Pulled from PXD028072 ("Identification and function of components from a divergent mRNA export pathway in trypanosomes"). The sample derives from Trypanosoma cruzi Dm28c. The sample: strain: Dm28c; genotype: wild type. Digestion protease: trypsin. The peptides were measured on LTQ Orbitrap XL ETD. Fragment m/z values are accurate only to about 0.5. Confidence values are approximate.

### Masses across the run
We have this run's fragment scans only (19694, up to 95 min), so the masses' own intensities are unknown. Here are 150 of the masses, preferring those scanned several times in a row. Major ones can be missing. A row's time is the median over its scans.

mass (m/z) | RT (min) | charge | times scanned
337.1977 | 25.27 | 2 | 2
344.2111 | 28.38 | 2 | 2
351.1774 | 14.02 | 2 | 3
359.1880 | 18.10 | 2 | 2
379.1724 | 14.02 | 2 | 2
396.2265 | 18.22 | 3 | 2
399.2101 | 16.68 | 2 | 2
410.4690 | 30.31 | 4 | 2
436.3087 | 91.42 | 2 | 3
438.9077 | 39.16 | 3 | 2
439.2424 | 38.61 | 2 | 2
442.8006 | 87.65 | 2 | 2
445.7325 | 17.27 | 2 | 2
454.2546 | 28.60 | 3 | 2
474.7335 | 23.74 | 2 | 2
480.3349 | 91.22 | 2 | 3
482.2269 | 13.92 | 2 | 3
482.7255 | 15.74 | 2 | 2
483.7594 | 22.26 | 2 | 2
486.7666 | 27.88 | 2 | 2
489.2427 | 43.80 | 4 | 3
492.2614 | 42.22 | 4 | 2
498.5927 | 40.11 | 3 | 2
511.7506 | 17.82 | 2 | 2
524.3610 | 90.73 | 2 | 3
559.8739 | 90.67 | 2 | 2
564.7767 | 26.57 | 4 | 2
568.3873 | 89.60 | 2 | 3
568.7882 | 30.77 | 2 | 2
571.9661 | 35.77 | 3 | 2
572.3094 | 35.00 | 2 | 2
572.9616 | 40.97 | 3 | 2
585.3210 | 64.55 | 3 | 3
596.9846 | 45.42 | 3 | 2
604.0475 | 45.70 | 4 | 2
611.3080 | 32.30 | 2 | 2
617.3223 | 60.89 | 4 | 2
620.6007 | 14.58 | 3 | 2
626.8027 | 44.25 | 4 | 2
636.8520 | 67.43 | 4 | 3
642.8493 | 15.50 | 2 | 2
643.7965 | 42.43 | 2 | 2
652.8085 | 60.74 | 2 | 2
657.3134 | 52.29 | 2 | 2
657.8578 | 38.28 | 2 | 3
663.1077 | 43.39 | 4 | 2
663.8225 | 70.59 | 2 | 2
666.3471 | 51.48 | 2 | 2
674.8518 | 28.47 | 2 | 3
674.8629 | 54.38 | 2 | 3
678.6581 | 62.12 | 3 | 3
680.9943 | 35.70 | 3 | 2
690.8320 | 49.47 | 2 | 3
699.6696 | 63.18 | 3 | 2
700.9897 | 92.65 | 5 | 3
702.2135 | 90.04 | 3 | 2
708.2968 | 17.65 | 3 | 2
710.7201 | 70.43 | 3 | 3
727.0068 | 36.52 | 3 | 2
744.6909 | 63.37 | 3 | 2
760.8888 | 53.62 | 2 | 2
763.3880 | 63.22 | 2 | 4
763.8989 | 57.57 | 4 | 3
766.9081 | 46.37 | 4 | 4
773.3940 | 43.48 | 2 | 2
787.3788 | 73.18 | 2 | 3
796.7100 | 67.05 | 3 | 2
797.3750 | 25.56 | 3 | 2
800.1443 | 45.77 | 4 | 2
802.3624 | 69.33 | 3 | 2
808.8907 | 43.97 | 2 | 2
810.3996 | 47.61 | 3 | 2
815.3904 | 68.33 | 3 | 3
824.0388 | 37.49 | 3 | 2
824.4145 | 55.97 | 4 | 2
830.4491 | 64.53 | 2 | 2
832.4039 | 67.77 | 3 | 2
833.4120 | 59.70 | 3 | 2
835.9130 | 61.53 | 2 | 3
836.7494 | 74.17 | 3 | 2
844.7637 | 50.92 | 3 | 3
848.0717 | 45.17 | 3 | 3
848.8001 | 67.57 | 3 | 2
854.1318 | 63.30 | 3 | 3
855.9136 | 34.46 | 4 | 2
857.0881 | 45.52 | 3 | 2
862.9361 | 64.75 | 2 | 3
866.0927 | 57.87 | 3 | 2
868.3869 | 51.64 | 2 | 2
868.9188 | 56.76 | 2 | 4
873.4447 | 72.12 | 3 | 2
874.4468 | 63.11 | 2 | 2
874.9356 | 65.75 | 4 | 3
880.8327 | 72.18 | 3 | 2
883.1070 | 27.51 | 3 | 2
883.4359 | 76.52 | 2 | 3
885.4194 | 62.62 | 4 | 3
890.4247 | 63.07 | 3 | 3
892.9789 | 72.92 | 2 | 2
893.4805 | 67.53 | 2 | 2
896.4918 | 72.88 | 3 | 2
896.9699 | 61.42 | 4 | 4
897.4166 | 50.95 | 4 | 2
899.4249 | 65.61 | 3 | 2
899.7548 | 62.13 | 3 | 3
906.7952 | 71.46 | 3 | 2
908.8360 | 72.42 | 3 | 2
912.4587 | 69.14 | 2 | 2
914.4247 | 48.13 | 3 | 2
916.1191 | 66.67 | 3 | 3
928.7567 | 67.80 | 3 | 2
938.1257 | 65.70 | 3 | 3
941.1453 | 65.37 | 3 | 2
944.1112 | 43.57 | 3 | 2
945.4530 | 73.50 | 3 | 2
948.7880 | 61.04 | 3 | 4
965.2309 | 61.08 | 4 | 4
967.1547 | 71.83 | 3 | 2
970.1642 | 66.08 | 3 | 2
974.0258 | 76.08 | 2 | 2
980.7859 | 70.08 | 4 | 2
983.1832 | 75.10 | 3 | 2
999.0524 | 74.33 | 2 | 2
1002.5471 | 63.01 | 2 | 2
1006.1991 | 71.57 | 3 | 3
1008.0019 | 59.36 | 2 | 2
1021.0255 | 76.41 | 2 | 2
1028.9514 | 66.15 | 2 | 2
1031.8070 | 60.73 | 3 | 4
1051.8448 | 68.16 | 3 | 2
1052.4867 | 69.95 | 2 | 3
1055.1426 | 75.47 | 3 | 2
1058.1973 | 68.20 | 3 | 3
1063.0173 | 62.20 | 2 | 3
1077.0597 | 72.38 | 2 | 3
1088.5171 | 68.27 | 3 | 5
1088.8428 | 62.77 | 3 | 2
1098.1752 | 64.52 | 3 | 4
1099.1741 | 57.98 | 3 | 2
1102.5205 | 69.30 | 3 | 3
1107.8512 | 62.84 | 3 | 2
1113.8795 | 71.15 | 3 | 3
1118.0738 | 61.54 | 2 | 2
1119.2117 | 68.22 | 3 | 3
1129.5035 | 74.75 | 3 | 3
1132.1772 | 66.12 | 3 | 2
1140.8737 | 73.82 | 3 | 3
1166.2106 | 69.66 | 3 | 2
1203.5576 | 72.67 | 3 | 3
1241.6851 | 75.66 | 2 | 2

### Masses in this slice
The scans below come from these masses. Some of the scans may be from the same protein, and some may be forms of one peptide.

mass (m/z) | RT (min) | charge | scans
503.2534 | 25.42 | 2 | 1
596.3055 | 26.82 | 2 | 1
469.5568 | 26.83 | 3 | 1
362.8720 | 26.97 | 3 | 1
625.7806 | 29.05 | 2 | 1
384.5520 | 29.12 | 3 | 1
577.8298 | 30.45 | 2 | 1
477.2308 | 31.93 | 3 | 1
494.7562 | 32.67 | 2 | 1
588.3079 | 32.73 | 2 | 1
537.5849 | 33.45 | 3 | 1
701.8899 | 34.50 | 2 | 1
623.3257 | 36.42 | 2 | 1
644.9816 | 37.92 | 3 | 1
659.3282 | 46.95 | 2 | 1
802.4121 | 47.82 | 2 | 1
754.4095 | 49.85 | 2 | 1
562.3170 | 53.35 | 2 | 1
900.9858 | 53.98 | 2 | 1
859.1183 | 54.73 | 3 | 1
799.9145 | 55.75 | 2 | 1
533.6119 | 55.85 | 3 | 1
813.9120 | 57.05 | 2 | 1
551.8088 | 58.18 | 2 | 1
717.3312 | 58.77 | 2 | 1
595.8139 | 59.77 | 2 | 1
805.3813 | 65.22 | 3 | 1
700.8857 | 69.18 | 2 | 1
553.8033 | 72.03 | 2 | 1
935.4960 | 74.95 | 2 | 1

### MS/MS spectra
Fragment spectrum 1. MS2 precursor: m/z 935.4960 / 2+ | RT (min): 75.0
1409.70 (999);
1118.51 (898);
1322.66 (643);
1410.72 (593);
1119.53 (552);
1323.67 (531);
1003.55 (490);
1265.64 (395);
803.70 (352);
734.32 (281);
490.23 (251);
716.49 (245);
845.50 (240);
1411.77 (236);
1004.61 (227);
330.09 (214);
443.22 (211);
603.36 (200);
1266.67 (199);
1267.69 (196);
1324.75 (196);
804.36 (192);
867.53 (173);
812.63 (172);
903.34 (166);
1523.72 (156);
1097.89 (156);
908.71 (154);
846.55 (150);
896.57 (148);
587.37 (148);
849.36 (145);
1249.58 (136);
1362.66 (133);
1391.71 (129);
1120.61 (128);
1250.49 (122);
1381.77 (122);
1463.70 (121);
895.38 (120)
Suggested sequence: VFTISGFDASELLTEIK (confidence 99%)
Protein: BRCT domain-containing protein (TCDM_08492, V5BGQ7)
Explained peaks:
1409.70,y13+
1118.51,y10+
1322.66,y12+
1410.72,y13+ isotope
1119.53,y10+ isotope
1323.67,y12+ isotope
1003.55,y9+
1265.64,y11+
734.32,b7-H2O+
490.23,y4+
716.49,y6+
845.50,y7+
1004.61,y9+ isotope
330.09,b3-H2O+
443.22,b4-H2O+
603.36,y5+
1266.67,y11+ isotope
867.53,b8+
812.63,y15++
846.55,y7+ isotope
587.37,b6-H2O+
849.36,b8-H2O+
1249.58,b12-H2O+
1362.66,b13-H2O+
1391.71,y13-H2O+
1250.49,b12-H2O+ isotope
1463.70,b14-H2O+

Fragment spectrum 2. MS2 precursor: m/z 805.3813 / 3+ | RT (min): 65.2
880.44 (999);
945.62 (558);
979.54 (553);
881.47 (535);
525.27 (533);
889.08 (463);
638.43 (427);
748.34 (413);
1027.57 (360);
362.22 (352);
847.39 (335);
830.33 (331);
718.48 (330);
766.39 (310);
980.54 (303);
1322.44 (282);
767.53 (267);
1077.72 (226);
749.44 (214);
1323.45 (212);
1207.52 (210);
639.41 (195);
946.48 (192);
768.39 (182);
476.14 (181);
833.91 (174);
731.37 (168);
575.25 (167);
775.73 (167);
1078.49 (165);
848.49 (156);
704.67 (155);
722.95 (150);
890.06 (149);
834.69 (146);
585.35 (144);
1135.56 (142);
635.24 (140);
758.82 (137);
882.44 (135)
Suggested sequence: YNNENIVC(cam)AEDIVNQIYTGGK (confidence 99%)
Protein: 60S ribosomal protein L7 (TCDM_01378, V5DR72)
Explained peaks:
880.44,y8+
945.62,b16++
979.54,y9+
881.47,y8+ isotope
525.27,y5+
889.08,b15++
638.43,y6+
748.34,b6+
362.22,y4+
847.39,b7+
830.33,b7-NH3+
718.48,b12++
766.39,y7+
980.54,y9+ isotope
1322.44,b11+
1077.72,b18++
749.44,b6+ isotope
1323.45,b11+ isotope
1207.52,b10+
639.41,y6+ isotope
833.91,y15++
731.37,b6-NH3+
848.49,b7+ isotope
704.67,y13++
635.24,b5+
758.82,b13-H2O++

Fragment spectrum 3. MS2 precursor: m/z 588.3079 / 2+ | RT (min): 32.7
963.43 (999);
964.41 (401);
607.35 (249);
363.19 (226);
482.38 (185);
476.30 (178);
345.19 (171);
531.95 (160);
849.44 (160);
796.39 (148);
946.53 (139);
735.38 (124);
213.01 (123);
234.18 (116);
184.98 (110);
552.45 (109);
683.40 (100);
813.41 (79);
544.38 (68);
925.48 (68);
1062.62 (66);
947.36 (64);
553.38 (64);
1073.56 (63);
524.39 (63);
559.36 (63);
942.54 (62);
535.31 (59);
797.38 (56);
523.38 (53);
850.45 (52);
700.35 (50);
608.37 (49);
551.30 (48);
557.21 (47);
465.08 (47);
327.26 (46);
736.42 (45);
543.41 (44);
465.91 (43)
Suggested sequence: IVNNQMIESK (confidence 99%)
Protein: 60S ribosomal protein L7 (TCDM_01378, V5DR72)
Explained peaks:
963.43,y8+
964.41,y8+ isotope
607.35,y5+
363.19,y3+
482.38,y8++
476.30,y4+
345.19,y3-H2O+
531.95,y9++
849.44,y7+
796.39,b7-NH3+
946.53,y8-NH3+
735.38,y6+
213.01,b2+
234.18,y2+
683.40,b6-NH3+
813.41,b7+
925.48,b8-NH3+
1062.62,y9+
947.36,y8-NH3+ isotope
942.54,b8+
797.38,b7-NH3+ isotope
850.45,y7+ isotope
700.35,b6+
608.37,y5+ isotope
551.30,b5-H2O+
327.26,b3+
736.42,y6+ isotope

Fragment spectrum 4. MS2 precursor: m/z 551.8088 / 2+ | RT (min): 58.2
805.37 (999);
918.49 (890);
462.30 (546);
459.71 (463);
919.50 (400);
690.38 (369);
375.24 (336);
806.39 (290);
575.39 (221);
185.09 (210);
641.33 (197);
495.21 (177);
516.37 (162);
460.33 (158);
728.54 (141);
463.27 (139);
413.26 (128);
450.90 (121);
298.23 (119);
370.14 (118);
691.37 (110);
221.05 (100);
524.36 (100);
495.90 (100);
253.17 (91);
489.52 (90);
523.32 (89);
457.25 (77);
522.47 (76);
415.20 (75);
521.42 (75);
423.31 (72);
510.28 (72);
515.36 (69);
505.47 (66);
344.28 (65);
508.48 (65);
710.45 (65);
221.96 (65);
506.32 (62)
Suggested sequence: ALIDDLSSLR (confidence 99%)
Protein: BRCT domain-containing protein (TCDM_08492, V5BGQ7)
Explained peaks:
805.37,y7+
918.49,y8+
462.30,y4+
459.71,y8++
919.50,y8+ isotope
690.38,y6+
375.24,y3+
806.39,y7+ isotope
575.39,y5+
185.09,b2+
641.33,b6+
516.37,y9++
728.54,b7+
463.27,y4+ isotope
413.26,b4+
450.90,y8-H2O++
298.23,b3+
691.37,y6+ isotope
510.28,b5-H2O+
710.45,b7-H2O+

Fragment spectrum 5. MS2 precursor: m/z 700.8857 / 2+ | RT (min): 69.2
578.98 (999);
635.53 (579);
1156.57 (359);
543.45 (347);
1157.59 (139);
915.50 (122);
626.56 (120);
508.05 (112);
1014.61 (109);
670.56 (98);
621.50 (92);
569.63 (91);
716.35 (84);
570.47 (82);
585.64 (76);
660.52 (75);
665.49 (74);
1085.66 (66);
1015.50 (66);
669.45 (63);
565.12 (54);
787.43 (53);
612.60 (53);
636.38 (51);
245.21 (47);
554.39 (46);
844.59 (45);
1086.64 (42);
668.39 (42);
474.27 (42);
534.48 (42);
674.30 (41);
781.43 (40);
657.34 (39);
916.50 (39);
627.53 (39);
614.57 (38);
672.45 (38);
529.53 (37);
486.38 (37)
Suggested sequence: DTEKLEAQVAALL (confidence 98%)
Protein: Transaldolase (TCDM_08056, V5BHK0)
Explained peaks:
578.98,b11++
635.53,b12++
1156.57,b11+
543.45,b10++
1157.59,b11+ isotope
915.50,b8+
626.56,b12-H2O++
508.05,b9++
1014.61,b9+
716.35,b6+
1085.66,b10+
1015.50,b9+ isotope
787.43,b7+
245.21,y2+
1086.64,b10+ isotope
668.39,y7-NH3+
474.27,b4+
916.50,b8+ isotope
614.57,y6+
486.38,y5+

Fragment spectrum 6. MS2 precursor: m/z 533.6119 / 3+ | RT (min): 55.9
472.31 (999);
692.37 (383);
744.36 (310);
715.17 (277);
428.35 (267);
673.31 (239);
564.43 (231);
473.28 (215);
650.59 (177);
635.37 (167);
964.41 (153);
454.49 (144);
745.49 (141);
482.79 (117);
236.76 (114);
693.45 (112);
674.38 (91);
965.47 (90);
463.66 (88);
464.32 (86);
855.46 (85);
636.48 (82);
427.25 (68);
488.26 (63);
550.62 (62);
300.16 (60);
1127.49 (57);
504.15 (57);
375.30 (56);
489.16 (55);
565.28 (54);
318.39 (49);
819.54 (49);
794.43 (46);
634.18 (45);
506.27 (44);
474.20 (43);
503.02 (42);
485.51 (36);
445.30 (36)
Suggested sequence: AVEPYIAYGYPSLR (confidence 99%)
Protein: 60S ribosomal protein L7 (TCDM_01378, V5DR72)
Explained peaks:
472.31,y4+
692.37,y6+
744.36,b7+
715.17,y12++
428.35,y7++
673.31,b6+
564.43,b10++
473.28,y4+ isotope
650.59,y11++
635.37,y5+
964.41,b9+
454.49,b8++
745.49,b7+ isotope
482.79,b9++
236.76,y4++
693.45,y6+ isotope
965.47,b9+ isotope
463.66,y8++
855.46,y7+
636.48,y5+ isotope
300.16,b3+
1127.49,b10+
375.30,y3+
318.39,y5++
445.30,b8-H2O++

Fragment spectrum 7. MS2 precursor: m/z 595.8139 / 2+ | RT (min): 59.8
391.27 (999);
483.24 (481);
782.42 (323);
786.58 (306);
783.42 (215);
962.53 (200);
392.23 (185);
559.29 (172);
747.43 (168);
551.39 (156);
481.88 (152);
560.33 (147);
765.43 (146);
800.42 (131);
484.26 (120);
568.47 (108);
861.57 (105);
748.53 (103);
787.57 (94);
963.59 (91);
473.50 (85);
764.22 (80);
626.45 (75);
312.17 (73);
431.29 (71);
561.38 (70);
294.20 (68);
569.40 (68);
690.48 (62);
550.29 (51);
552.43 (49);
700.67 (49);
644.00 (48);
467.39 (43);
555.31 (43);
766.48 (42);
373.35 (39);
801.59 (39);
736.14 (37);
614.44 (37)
Suggested sequence: EVTNGLWPFK (confidence 99%)
Protein: 60S ribosomal protein L7 (TCDM_01378, V5DR72)
Explained peaks:
391.27,y3+
483.24,b5-H2O+
782.42,b7-H2O+
962.53,y8+
392.23,y3+ isotope
559.29,y4-H2O+
747.43,y6+
481.88,y8++
800.42,b7+
861.57,y7+
748.53,y6+ isotope
963.59,y8+ isotope
312.17,b3-H2O+
431.29,y7++
294.20,y2+
690.48,y5+
373.35,y3-H2O+
801.59,b7+ isotope
614.44,b6+

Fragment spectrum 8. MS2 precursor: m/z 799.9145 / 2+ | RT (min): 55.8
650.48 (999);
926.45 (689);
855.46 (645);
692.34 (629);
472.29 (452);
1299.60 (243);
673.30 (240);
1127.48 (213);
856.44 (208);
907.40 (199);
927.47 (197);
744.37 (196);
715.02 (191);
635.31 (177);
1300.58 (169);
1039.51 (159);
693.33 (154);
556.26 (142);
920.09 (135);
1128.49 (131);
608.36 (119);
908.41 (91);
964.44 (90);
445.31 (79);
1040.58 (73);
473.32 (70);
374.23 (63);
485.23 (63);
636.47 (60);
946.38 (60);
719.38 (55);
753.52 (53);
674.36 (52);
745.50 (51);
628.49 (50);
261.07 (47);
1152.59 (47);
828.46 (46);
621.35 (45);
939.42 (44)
The same neutral mass as scan 6, at another charge and at about the same time. Shared peaks include scan 6's b9+, b10+, y4+, y5+, y6+, y7+, y11++ and y12++.
Suggested sequence: AVEPYIAYGYPSLR (confidence 99%)
Protein: 60S ribosomal protein L7 (TCDM_01378, V5DR72)
Explained peaks:
650.48,y11++
926.45,y8+
855.46,y7+
692.34,y6+
472.29,y4+
1299.60,y11+
673.30,b6+
1127.48,b10+
856.44,y7+ isotope
907.40,b8+
927.47,y8+ isotope
744.37,b7+
715.02,y12++
635.31,y5+
1300.58,y11+ isotope
1039.51,y9+
693.33,y6+ isotope
1128.49,b10+ isotope
964.44,b9+
1040.58,y9+ isotope
473.32,y4+ isotope
636.47,y5+ isotope
946.38,b9-H2O+
745.50,b7+ isotope

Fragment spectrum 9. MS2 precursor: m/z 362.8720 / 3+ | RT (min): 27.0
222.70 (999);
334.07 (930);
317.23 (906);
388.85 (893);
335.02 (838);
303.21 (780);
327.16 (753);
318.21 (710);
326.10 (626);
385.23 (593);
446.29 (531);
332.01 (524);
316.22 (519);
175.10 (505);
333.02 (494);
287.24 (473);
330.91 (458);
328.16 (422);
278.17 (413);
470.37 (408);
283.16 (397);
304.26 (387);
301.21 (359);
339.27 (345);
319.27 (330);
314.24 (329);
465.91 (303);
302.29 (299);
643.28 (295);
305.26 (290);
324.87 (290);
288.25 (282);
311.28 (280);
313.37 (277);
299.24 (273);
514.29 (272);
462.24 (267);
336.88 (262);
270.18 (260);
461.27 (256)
Suggested sequence: RLDEELRR (confidence 99%)
Protein: BRCT domain-containing protein (TCDM_08492, V5BGQ7)
Explained peaks:
385.23,b3+
175.10,y1+
287.24,y4++
465.91,y7++
643.28,b5+
313.37,b5-H2O++ or y2-H2O+
514.29,b4+
270.18,b2+

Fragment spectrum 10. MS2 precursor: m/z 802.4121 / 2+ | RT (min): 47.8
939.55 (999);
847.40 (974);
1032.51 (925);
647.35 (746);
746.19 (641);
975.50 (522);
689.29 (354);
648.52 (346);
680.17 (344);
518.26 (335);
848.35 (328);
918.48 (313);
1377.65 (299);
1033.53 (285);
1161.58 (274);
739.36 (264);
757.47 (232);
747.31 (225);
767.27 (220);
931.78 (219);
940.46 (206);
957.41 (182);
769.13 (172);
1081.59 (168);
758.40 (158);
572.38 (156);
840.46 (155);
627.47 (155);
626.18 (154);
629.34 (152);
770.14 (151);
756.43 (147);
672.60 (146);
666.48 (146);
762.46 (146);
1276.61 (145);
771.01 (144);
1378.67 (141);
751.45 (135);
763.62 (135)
Suggested sequence: LITDEGGATVETELR (confidence 99%)
Protein: BRCT domain-containing protein (TCDM_08492, V5BGQ7)
Explained peaks:
939.55,b10-H2O+
847.40,y7+
1032.51,y10+
647.35,y5+
746.19,y14++
975.50,y9+
689.29,y13++
648.52,y5+ isotope
518.26,y4+
848.35,y7+ isotope
918.48,y8+
1377.65,y13+
1033.53,y10+ isotope
1161.58,y11+
739.36,b8-H2O+
757.47,b8+
940.46,b10-H2O+ isotope
957.41,b10+
572.38,b5+
840.46,b9-H2O+
629.34,b6+
1276.61,y12+
1378.67,y13+ isotope

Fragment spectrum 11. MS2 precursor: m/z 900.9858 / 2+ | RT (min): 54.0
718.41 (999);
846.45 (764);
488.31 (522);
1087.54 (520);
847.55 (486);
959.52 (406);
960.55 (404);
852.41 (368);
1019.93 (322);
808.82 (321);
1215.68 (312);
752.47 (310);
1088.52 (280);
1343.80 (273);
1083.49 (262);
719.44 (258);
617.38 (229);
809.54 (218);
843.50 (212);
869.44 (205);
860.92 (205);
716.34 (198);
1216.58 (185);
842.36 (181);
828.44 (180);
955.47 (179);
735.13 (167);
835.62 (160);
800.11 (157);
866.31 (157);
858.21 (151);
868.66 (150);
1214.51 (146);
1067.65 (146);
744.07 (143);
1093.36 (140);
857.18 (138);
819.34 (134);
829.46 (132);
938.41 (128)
Suggested sequence: LALC(cam)QQQLQTESLLR (confidence 99%)
Protein: BRCT domain-containing protein (TCDM_08492, V5BGQ7)
Explained peaks:
718.41,y6+
846.45,y7+
488.31,y4+
1087.54,y9+
847.55,y7+ isotope
959.52,y8+
808.82,y13++
1215.68,y10+
752.47,y12++
1088.52,y9+ isotope
1343.80,y11+
1083.49,b9+
719.44,y6+ isotope
617.38,y5+
1216.58,y10+ isotope
842.36,b7+
828.44,y7-H2O+
955.47,b8+
835.62,y14-H2O++
938.41,b8-NH3+

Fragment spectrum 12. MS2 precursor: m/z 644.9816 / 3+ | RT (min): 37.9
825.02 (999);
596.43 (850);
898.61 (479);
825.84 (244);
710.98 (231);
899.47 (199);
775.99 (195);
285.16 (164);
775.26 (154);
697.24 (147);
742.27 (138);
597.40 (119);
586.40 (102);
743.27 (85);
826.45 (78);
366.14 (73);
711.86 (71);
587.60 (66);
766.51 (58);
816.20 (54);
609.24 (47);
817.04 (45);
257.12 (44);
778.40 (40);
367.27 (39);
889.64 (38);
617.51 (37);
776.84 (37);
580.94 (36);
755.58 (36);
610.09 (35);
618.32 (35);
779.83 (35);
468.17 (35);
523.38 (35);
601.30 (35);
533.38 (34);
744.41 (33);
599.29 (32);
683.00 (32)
Suggested sequence: HFVEGGDYGNRDALINR (confidence 90%)
Protein: 60S ribosomal protein L7 (TCDM_01378, V5DR72)
Explained peaks:
825.02,y15++
596.43,y10++
898.61,y16++
710.98,y13++
285.16,b2+
775.26,y14++
742.27,b7+
586.40,y5+
743.27,b7+ isotope
366.14,b3-H2O+
609.24,b6-H2O+

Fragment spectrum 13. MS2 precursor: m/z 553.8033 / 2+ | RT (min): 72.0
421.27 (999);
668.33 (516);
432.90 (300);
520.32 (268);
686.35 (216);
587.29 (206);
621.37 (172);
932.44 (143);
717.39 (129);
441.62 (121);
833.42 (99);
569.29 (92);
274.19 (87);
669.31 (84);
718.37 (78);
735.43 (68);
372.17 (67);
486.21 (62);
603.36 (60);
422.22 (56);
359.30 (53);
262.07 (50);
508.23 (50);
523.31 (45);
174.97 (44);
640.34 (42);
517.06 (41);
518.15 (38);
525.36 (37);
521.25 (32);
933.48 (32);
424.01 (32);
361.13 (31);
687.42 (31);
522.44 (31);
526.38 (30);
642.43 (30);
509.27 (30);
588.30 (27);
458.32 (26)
Suggested sequence: (pyro)-QIFNTVFVR (confidence 99%)
Protein: 60S ribosomal protein L7 (TCDM_01378, V5DR72)
Explained peaks:
421.27,y3+
668.33,b6-H2O+
432.90,y7-H2O++
520.32,y4+
686.35,b6+
587.29,b5+
621.37,y5+
932.44,b8+
717.39,y6-H2O+
441.62,y7++
833.42,b7+
569.29,b5-H2O+
274.19,y2+
735.43,y6+
372.17,b3+
486.21,b4+
603.36,y5-H2O+
422.22,y3+ isotope
174.97,y1+
521.25,y4+ isotope
933.48,b8+ isotope
687.42,b6+ isotope
588.30,b5+ isotope
458.32,a4+

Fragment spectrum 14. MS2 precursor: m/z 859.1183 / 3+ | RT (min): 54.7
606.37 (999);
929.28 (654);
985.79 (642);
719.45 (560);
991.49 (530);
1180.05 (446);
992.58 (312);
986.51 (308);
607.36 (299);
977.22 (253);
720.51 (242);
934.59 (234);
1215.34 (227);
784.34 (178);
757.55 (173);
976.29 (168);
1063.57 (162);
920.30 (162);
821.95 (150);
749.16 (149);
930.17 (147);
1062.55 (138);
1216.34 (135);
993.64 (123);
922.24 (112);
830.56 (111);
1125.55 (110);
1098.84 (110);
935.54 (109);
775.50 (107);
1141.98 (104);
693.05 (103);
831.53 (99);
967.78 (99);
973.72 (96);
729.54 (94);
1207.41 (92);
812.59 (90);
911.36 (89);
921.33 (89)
Suggested sequence: FKPEDATTNPSLVLAGSQLPQYAK (confidence 90%)
Protein: Transaldolase (TCDM_08056, V5BHK0)
Explained peaks:
606.37,y5+
929.28,b18++
985.79,b19++
719.45,y6+
991.49,y9+
1180.05,b22++
992.58,y9+ isotope
986.51,b9-H2O+
607.36,y5+ isotope
720.51,y6+ isotope
934.59,y8+
1215.34,b23++
757.55,b14++
1062.55,y10+
935.54,y8+ isotope
812.59,b16-H2O++

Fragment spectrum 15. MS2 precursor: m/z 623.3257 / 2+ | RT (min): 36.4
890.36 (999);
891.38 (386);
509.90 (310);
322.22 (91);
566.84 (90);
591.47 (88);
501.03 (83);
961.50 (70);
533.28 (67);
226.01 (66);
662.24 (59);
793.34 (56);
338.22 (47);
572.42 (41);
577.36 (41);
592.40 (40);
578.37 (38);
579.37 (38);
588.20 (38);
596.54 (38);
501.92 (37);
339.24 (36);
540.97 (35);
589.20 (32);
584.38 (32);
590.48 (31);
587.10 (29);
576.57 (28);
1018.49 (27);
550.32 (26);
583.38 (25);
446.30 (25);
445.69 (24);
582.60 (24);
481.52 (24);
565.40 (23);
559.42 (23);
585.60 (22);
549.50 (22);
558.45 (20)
Suggested sequence: LNKPMENMLR (confidence 99%)
Protein: 60S ribosomal protein L7 (TCDM_01378, V5DR72)
Explained peaks:
890.36,y7+
891.38,y7+ isotope
509.90,y8++
566.84,y9++
501.03,y8-H2O++
533.28,y4+
662.24,y5+
793.34,y6+
338.22,b3-H2O+
584.38,b5+
1018.49,y8+
445.69,y7++

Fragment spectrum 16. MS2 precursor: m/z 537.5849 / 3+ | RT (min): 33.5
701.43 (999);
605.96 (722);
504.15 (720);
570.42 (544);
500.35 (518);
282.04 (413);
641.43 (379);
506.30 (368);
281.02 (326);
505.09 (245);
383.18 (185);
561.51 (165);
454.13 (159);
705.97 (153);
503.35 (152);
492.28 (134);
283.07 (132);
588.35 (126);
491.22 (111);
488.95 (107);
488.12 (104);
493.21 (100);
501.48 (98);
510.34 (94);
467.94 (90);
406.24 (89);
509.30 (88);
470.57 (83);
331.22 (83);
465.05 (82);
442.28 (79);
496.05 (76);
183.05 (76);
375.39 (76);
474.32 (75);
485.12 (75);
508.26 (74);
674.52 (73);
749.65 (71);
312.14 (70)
Suggested sequence: EAEAAQEALGHAEER (confidence 99%)
Protein: BRCT domain-containing protein (TCDM_08492, V5BGQ7)
Explained peaks:
605.96,y11++
504.15,y4+
570.42,y10++
641.43,y5+ or y12++
506.30,y9++
505.09,y4+ isotope
383.18,b4-H2O+
561.51,y10-H2O++
454.13,b5-H2O+
705.97,y13++
406.24,y7++
183.05,b2-H2O+
312.14,b3-H2O+

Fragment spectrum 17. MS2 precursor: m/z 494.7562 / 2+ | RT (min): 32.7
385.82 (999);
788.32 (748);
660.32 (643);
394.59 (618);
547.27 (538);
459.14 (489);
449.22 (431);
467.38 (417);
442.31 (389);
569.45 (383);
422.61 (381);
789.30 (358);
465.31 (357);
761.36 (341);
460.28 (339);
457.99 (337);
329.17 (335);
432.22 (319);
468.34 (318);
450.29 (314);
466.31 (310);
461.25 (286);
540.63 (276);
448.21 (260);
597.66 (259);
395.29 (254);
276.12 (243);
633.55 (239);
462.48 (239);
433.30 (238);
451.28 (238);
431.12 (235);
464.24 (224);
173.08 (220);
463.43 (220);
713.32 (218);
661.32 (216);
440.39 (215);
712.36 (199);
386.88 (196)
Suggested sequence: SIQLDQER (confidence 90%)
Protein: BRCT domain-containing protein (TCDM_08492, V5BGQ7)
Explained peaks:
788.32,y6+
660.32,y5+
547.27,y4+
442.31,b4+
789.30,y6+ isotope
329.17,b3+
432.22,y3+
173.08,a2+
661.32,y5+ isotope

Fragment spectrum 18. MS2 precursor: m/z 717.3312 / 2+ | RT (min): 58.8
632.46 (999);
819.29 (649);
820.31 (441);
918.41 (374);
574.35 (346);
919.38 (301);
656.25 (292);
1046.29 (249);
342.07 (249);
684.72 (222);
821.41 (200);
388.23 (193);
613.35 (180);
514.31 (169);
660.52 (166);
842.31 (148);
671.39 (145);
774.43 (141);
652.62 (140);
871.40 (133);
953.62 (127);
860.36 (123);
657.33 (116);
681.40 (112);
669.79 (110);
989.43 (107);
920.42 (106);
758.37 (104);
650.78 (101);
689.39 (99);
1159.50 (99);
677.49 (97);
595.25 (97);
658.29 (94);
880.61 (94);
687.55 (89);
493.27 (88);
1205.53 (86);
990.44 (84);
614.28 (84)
Suggested sequence: (ac)-SADDNDSLWLQK (confidence 99%)
Protein: BRCT domain-containing protein (TCDM_08492, V5BGQ7)
Explained peaks:
574.35,y4+
1046.29,b9+
388.23,y3+
842.31,b8-H2O+
774.43,y6+
860.36,b8+
1159.50,b10+
687.55,y5+

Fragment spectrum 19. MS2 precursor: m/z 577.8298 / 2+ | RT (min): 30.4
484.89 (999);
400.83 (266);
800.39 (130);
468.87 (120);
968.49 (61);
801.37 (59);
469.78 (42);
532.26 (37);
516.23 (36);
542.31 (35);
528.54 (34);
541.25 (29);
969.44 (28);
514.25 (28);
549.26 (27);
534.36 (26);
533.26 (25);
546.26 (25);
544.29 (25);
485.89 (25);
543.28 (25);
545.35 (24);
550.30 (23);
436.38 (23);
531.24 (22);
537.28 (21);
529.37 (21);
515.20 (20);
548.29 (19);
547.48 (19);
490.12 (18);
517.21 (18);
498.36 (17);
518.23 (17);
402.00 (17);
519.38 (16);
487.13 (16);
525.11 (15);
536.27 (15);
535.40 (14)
Suggested sequence: SVPAPESAIKR (confidence 80%); else anything else (confidence 20%)
Protein: 60S ribosomal protein L7 (TCDM_01378, V5DR72), if the peptide is right
Explained peaks:
484.89,y9++
400.83,y7++
800.39,y7+
968.49,y9+
801.37,y7+ isotope
969.44,y9+ isotope
534.36,y10++
436.38,y8++

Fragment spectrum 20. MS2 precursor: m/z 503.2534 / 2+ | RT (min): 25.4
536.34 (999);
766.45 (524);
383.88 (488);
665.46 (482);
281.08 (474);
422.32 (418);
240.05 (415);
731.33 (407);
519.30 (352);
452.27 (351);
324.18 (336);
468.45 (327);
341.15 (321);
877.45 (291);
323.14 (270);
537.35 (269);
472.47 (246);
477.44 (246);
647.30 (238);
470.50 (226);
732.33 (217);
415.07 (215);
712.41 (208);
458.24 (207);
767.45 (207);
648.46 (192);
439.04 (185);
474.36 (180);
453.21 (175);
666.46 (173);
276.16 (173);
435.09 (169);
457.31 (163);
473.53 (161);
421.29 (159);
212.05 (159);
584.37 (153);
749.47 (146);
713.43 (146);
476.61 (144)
Suggested sequence: (pyro)-QQTENFKK (confidence 99%)
Protein: 60S ribosomal protein L7 (TCDM_01378, V5DR72)
Explained peaks:
536.34,y4+
766.45,y6+
383.88,y6++
665.46,y5+
422.32,y3+
240.05,b2+
731.33,b6+
324.18,b3-NH3+
341.15,b3+
877.45,y7-NH3+
323.14,b3-H2O+
537.35,y4+ isotope
732.33,b6+ isotope
767.45,y6+ isotope
666.46,y5+ isotope
212.05,a2+
584.37,b5+

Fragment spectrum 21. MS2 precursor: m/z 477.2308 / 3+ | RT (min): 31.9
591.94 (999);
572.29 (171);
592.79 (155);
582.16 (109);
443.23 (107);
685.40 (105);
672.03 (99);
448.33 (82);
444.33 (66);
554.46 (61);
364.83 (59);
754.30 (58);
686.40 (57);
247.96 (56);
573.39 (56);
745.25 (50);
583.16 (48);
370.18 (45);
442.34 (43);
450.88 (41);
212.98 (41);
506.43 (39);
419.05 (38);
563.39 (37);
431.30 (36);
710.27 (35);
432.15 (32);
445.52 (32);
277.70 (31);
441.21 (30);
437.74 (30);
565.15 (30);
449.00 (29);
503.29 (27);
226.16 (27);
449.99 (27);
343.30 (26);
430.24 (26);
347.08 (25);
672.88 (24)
Suggested sequence: SC(cam)GNYYLEAKPK (confidence 99%)
Protein: 60S ribosomal protein L7 (TCDM_01378, V5DR72)
Explained peaks:
591.94,y10++
572.29,y5+
582.16,b5+
443.23,y4+
685.40,y6+
672.03,y11++
448.33,y11+++
686.40,y6+ isotope
247.96,b2+
573.39,y5+ isotope
745.25,b6+
583.16,b5+ isotope
506.43,y8++
419.05,b4+
563.39,y9++
565.15,b5-NH3+
226.16,y2-H2O+
343.30,y6++

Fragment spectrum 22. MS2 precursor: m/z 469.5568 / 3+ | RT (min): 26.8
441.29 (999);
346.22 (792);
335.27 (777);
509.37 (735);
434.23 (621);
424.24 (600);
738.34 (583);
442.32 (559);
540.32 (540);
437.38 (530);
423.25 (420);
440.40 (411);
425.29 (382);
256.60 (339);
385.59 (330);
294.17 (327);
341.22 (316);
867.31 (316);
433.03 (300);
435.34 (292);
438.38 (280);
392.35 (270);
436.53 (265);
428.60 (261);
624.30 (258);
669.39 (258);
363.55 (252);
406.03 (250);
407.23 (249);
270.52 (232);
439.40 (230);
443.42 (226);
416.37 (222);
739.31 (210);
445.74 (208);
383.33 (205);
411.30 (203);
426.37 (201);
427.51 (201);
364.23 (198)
Suggested sequence: RHFVEGGDYGNR (confidence 99%)
Protein: 60S ribosomal protein L7 (TCDM_01378, V5DR72)
Explained peaks:
441.29,b3+
346.22,y3+
335.27,b5++
509.37,y4+
434.23,y8++
424.24,b3-NH3+
738.34,y7+
540.32,b4+
423.25,b3-H2O+
294.17,b2+
341.22,y6++
867.31,y8+
392.35,b7++
624.30,y5+
669.39,b5+
739.31,y7+ isotope
383.33,b7-H2O++

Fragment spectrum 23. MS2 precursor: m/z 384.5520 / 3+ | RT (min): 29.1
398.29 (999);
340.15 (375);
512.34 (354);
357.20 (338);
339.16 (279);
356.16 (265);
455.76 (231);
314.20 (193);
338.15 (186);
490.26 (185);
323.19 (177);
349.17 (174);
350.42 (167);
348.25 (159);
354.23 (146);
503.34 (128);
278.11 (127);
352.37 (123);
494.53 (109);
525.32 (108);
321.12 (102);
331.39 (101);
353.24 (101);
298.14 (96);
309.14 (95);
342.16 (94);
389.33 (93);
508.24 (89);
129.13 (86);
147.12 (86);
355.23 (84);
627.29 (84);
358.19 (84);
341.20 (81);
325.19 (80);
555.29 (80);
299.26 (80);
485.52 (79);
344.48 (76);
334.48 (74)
Suggested sequence: KLDPAHLTEK (confidence 99%)
Protein: Transaldolase (TCDM_08056, V5BHK0)
Explained peaks:
398.29,y7++
340.15,b3-NH3+
512.34,y9++
357.20,b3+
339.16,b3-H2O+
455.76,y8++
314.20,y5++
490.26,y4+
503.34,b9++ or y9-H2O++
525.32,b5+
129.13,y1-H2O+
147.12,y1+
627.29,y5+
358.19,b3+ isotope

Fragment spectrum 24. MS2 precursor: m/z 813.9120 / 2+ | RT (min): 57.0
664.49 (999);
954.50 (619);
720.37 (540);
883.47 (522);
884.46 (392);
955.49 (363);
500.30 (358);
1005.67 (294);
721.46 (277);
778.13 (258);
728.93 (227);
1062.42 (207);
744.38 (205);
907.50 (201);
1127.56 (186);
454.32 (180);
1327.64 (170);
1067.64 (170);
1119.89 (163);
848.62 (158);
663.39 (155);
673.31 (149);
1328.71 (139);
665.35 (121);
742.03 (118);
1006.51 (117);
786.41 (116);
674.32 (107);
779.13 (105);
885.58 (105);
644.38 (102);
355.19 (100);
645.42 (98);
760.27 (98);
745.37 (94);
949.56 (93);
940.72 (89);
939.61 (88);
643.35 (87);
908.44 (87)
Compared with scan 8, the neutral mass is about 28.00 Da heavier. Recurring here: scan 8's b6+, b7+, b8+ and b10+. Shifted by that mass: scan 8's y4+ to 500.30, y5+ to 663.39, y6+ to 720.37, y7+ to 883.47, y8+ to 954.50.
Suggested sequence: AVEPYIAYGYPS(fo)LR (confidence 85%); else anything else (confidence 15%)
Protein: 60S ribosomal protein L7 (TCDM_01378, V5DR72)
Explained peaks:
664.49,y11++
954.50,y8+
720.37,y6+
883.47,y7+
955.49,y8+ isotope
500.30,y4+
721.46,y6+ isotope
728.93,y12++
744.38,b7+
907.50,b8+
1127.56,b10+
1327.64,y11+
1067.64,y9+
663.39,y5+
673.31,b6+
1328.71,y11+ isotope
745.37,b7+ isotope
908.44,b8+ isotope

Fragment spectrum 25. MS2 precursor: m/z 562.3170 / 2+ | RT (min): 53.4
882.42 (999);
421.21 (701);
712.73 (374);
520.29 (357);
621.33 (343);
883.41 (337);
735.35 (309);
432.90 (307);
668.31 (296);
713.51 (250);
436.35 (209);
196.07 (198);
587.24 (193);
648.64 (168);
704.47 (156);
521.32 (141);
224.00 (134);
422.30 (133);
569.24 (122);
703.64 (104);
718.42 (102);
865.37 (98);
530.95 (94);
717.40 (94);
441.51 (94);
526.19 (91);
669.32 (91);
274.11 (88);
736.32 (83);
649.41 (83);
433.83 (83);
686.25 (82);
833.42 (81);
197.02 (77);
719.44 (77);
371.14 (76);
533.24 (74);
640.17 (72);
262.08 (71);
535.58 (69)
Relative to scan 13, this peptide measures about 17.03 Da heavier. The peaks in common include scan 13's y2+, y3+, y4+, y5+ and y6+.
Suggested sequence: QIFNTVFVR (confidence 99%)
Protein: 60S ribosomal protein L7 (TCDM_01378, V5DR72)
Explained peaks:
882.42,y7+
421.21,y3+
520.29,y4+
621.33,y5+
883.41,y7+ isotope
735.35,y6+
432.90,y7-H2O++
587.24,b5-NH3+
521.32,y4+ isotope
422.30,y3+ isotope
865.37,y7-NH3+
717.40,y6-H2O+
274.11,y2+
736.32,y6+ isotope
686.25,b6-NH3+
833.42,b7-NH3+
371.14,b3-H2O+

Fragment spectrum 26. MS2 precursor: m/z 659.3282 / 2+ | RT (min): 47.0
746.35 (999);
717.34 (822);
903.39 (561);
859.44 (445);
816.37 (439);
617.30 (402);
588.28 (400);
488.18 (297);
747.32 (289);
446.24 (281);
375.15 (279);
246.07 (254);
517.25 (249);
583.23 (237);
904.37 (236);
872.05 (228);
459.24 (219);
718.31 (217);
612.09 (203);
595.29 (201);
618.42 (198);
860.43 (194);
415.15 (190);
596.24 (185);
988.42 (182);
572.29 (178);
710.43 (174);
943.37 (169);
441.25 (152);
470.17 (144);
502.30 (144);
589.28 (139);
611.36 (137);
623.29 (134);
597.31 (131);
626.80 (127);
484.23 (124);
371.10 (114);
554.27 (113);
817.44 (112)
Suggested sequence: LSEEIEELEAR (confidence 95%)
Protein: BRCT domain-containing protein (TCDM_08492, V5BGQ7)
Explained peaks:
746.35,y6+
859.44,y7+
617.30,y5+
488.18,y4+
747.32,y6+ isotope
375.15,y3+
246.07,y2+
459.24,b4+
618.42,y5+ isotope
860.43,y7+ isotope
988.42,y8+
572.29,b5+
943.37,b8+
441.25,b4-H2O+
554.27,b5-H2O+

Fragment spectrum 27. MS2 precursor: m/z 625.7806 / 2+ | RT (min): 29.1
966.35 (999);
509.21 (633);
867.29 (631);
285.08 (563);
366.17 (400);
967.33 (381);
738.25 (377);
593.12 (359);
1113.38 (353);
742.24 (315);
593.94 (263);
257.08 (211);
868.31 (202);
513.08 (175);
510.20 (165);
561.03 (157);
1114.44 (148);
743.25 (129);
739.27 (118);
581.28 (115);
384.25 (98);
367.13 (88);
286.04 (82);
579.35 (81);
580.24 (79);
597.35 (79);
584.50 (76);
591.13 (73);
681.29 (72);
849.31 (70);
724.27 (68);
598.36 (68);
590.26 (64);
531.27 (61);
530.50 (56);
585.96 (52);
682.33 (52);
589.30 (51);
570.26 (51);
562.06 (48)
Relative to scan 22, the neutral mass is about 156.10 Da lighter. Shared peaks include scan 22's y4+, y7+ and y8+. Moved by the same mass: scan 22's b3+ to 285.08 (b2+ here), b4+ to 384.25 (b3+ here), b5+ to 513.08 (b4+ here).
Suggested sequence: HFVEGGDYGNR (confidence 99%)
Protein: 60S ribosomal protein L7 (TCDM_01378, V5DR72)
Explained peaks:
966.35,y9+
509.21,y4+
867.29,y8+
285.08,b2+
366.17,b3-H2O+
967.33,y9+ isotope
738.25,y7+
1113.38,y10+
742.24,b7+
257.08,a2+
868.31,y8+ isotope
513.08,b4+
510.20,y4+ isotope
1114.44,y10+ isotope
743.25,b7+ isotope
739.27,y7+ isotope
384.25,b3+
367.13,b3-H2O+ isotope
681.29,y6+
849.31,y8-H2O+
724.27,b7-H2O+
570.26,b5+

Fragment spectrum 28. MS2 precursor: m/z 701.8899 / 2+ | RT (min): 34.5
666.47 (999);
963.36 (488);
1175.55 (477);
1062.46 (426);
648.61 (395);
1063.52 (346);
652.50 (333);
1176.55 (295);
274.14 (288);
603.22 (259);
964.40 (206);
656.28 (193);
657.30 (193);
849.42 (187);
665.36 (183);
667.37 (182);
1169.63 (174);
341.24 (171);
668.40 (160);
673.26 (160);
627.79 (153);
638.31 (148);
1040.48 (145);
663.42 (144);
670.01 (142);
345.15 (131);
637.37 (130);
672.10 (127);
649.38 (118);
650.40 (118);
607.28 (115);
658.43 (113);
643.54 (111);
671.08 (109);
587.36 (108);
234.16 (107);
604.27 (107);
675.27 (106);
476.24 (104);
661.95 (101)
Compared with scan 3, the neutral mass is about 227.16 Da heavier. The peaks in common include scan 3's y2+, y4+, y5+, y7+, y8+ and y9+. Moved by the same mass: that scan's b7+ to 1040.48 (b9+ here), b8+ to 1169.63 (b10+ here).
Suggested sequence: VKIVNNQMIESK (confidence 99%)
Protein: 60S ribosomal protein L7 (TCDM_01378, V5DR72)
Explained peaks:
963.36,y8+
1175.55,y10+
1062.46,y9+
1063.52,y9+ isotope
652.50,y11++
1176.55,y10+ isotope
964.40,y8+ isotope
849.42,y7+
1169.63,b10+
341.24,b3+
668.40,b6+
1040.48,b9+
345.15,y3-H2O+
607.28,y5+
234.16,y2+
476.24,y4+

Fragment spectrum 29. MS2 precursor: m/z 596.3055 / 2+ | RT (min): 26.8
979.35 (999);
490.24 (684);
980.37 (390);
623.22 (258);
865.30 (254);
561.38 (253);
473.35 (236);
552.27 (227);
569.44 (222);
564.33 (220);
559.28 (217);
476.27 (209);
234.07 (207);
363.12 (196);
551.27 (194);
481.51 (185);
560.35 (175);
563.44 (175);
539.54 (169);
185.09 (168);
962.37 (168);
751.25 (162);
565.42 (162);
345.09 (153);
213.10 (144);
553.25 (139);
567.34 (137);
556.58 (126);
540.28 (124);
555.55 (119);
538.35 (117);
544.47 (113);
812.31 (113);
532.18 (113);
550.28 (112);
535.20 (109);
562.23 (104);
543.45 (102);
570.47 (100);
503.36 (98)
Compared with scan 3, the neutral mass is about 16.00 Da heavier. Recurring here: scan 3's b2+, y2+, y3+ and y4+. Moved by the same mass, divided by the ion's charge: that scan's y5+ to 623.22, y6+ to 751.25, y7+ to 865.30, y8+ to 979.35, y8++ to 490.24.
Suggested sequence: IVNNQM(ox)IESK (confidence 99%)
Protein: 60S ribosomal protein L7 (TCDM_01378, V5DR72)
Explained peaks:
979.35,y8+
490.24,y8++
980.37,y8+ isotope
623.22,y5+
865.30,y7+
552.27,b5-NH3+
476.27,y4+
234.07,y2+
363.12,y3+
551.27,b5-H2O+
185.09,a2+
962.37,y8-NH3+
751.25,y6+
345.09,y3-H2O+
213.10,b2+
812.31,b7-NH3+

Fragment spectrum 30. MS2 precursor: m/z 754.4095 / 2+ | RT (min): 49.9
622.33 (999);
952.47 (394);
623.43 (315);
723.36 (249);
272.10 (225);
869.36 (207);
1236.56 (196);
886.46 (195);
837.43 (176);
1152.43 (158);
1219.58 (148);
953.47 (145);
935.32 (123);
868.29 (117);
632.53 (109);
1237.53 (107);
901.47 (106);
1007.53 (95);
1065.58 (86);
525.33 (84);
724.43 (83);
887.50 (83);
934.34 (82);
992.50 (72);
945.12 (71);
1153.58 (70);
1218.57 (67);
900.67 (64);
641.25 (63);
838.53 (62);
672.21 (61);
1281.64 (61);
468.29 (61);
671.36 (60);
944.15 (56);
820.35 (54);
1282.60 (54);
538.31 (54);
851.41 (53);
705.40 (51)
Suggested sequence: LLESLDNTPGPVPR (confidence 99%)
Protein: Transaldolase (TCDM_08056, V5BHK0)
Explained peaks:
622.33,y6+
952.47,y9+
623.43,y6+ isotope
723.36,y7+
272.10,y2+
869.36,b8-NH3+
1236.56,b12+
886.46,b8+
837.43,y8+
1152.43,y11+
1219.58,b12-NH3+
953.47,y9+ isotope
632.53,y12-H2O++
1237.53,b12+ isotope
1065.58,y10+
525.33,y5+
724.43,y7+ isotope
887.50,b8+ isotope
1153.58,y11+ isotope
1218.57,b12-H2O+
641.25,y12++
838.53,y8+ isotope
1281.64,y12+
468.29,y4+
671.36,b6+
820.35,y8-NH3+
1282.60,y12+ isotope
538.31,b5-H2O+
705.40,y7-H2O+

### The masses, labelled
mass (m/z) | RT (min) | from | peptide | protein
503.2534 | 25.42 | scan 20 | (pyro)-QQTENFKK | 60S ribosomal protein L7 (V5DR72)
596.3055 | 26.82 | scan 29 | IVNNQM(ox)IESK | 60S ribosomal protein L7 (V5DR72)
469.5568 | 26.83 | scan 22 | RHFVEGGDYGNR | 60S ribosomal protein L7 (V5DR72)
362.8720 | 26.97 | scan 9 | RLDEELRR | BRCT domain-containing protein (V5BGQ7)
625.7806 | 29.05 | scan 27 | HFVEGGDYGNR | 60S ribosomal protein L7 (V5DR72)
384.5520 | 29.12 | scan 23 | KLDPAHLTEK | Transaldolase (V5BHK0)
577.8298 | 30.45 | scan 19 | SVPAPESAIKR (uncertain) | 60S ribosomal protein L7 (V5DR72), if the peptide is right
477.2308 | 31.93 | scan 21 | SC(cam)GNYYLEAKPK | 60S ribosomal protein L7 (V5DR72)
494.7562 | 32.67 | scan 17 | SIQLDQER | BRCT domain-containing protein (V5BGQ7)
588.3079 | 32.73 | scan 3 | IVNNQMIESK | 60S ribosomal protein L7 (V5DR72)
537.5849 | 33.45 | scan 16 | EAEAAQEALGHAEER | BRCT domain-containing protein (V5BGQ7)
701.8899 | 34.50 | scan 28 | VKIVNNQMIESK | 60S ribosomal protein L7 (V5DR72)
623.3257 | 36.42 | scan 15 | LNKPMENMLR | 60S ribosomal protein L7 (V5DR72)
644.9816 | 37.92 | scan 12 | HFVEGGDYGNRDALINR | 60S ribosomal protein L7 (V5DR72)
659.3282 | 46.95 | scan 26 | LSEEIEELEAR | BRCT domain-containing protein (V5BGQ7)
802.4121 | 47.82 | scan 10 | LITDEGGATVETELR | BRCT domain-containing protein (V5BGQ7)
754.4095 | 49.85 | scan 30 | LLESLDNTPGPVPR | Transaldolase (V5BHK0)
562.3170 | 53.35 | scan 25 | QIFNTVFVR | 60S ribosomal protein L7 (V5DR72)
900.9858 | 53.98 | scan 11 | LALC(cam)QQQLQTESLLR | BRCT domain-containing protein (V5BGQ7)
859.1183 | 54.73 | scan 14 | FKPEDATTNPSLVLAGSQLPQYAK | Transaldolase (V5BHK0)
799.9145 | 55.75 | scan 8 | AVEPYIAYGYPSLR | 60S ribosomal protein L7 (V5DR72)
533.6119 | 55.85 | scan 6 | AVEPYIAYGYPSLR | 60S ribosomal protein L7 (V5DR72)
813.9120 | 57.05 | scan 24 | AVEPYIAYGYPS(fo)LR | 60S ribosomal protein L7 (V5DR72)
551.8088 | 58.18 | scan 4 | ALIDDLSSLR | BRCT domain-containing protein (V5BGQ7)
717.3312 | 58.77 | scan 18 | (ac)-SADDNDSLWLQK | BRCT domain-containing protein (V5BGQ7)
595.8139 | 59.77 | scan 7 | EVTNGLWPFK | 60S ribosomal protein L7 (V5DR72)
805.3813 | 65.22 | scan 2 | YNNENIVC(cam)AEDIVNQIYTGGK | 60S ribosomal protein L7 (V5DR72)
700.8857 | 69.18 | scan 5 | DTEKLEAQVAALL | Transaldolase (V5BHK0)
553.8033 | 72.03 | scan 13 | (pyro)-QIFNTVFVR | 60S ribosomal protein L7 (V5DR72)
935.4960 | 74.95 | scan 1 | VFTISGFDASELLTEIK | BRCT domain-containing protein (V5BGQ7)

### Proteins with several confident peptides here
- Scans 1, 4, 9, 10, 11, 16, 17, 18 and 26: 9 peptides of BRCT domain-containing protein (TCDM_08492, V5BGQ7). These scans cover residues 2-13, 217-235, 330-339, 369-383, 451-465, 588-595, 643-659 and 754-768 of its 808 residues.
- Scans 2, 3, 6, 7, 8, 12, 13, 15, 20, 21, 22, 24, 25, 27, 28 and 29: 12 peptides of 60S ribosomal protein L7 (TCDM_01378, V5DR72). These scans cover residues 21-28, 71-82, 110-142, 161-193, 197-206 and 219-236 of its 242 residues. Scan 19 may belong here too.
- Scans 5, 14, 23 and 30: 4 peptides of Transaldolase (TCDM_08056, V5BHK0). These scans cover residues 26-49, 260-283 and 319-331 of its 331 residues.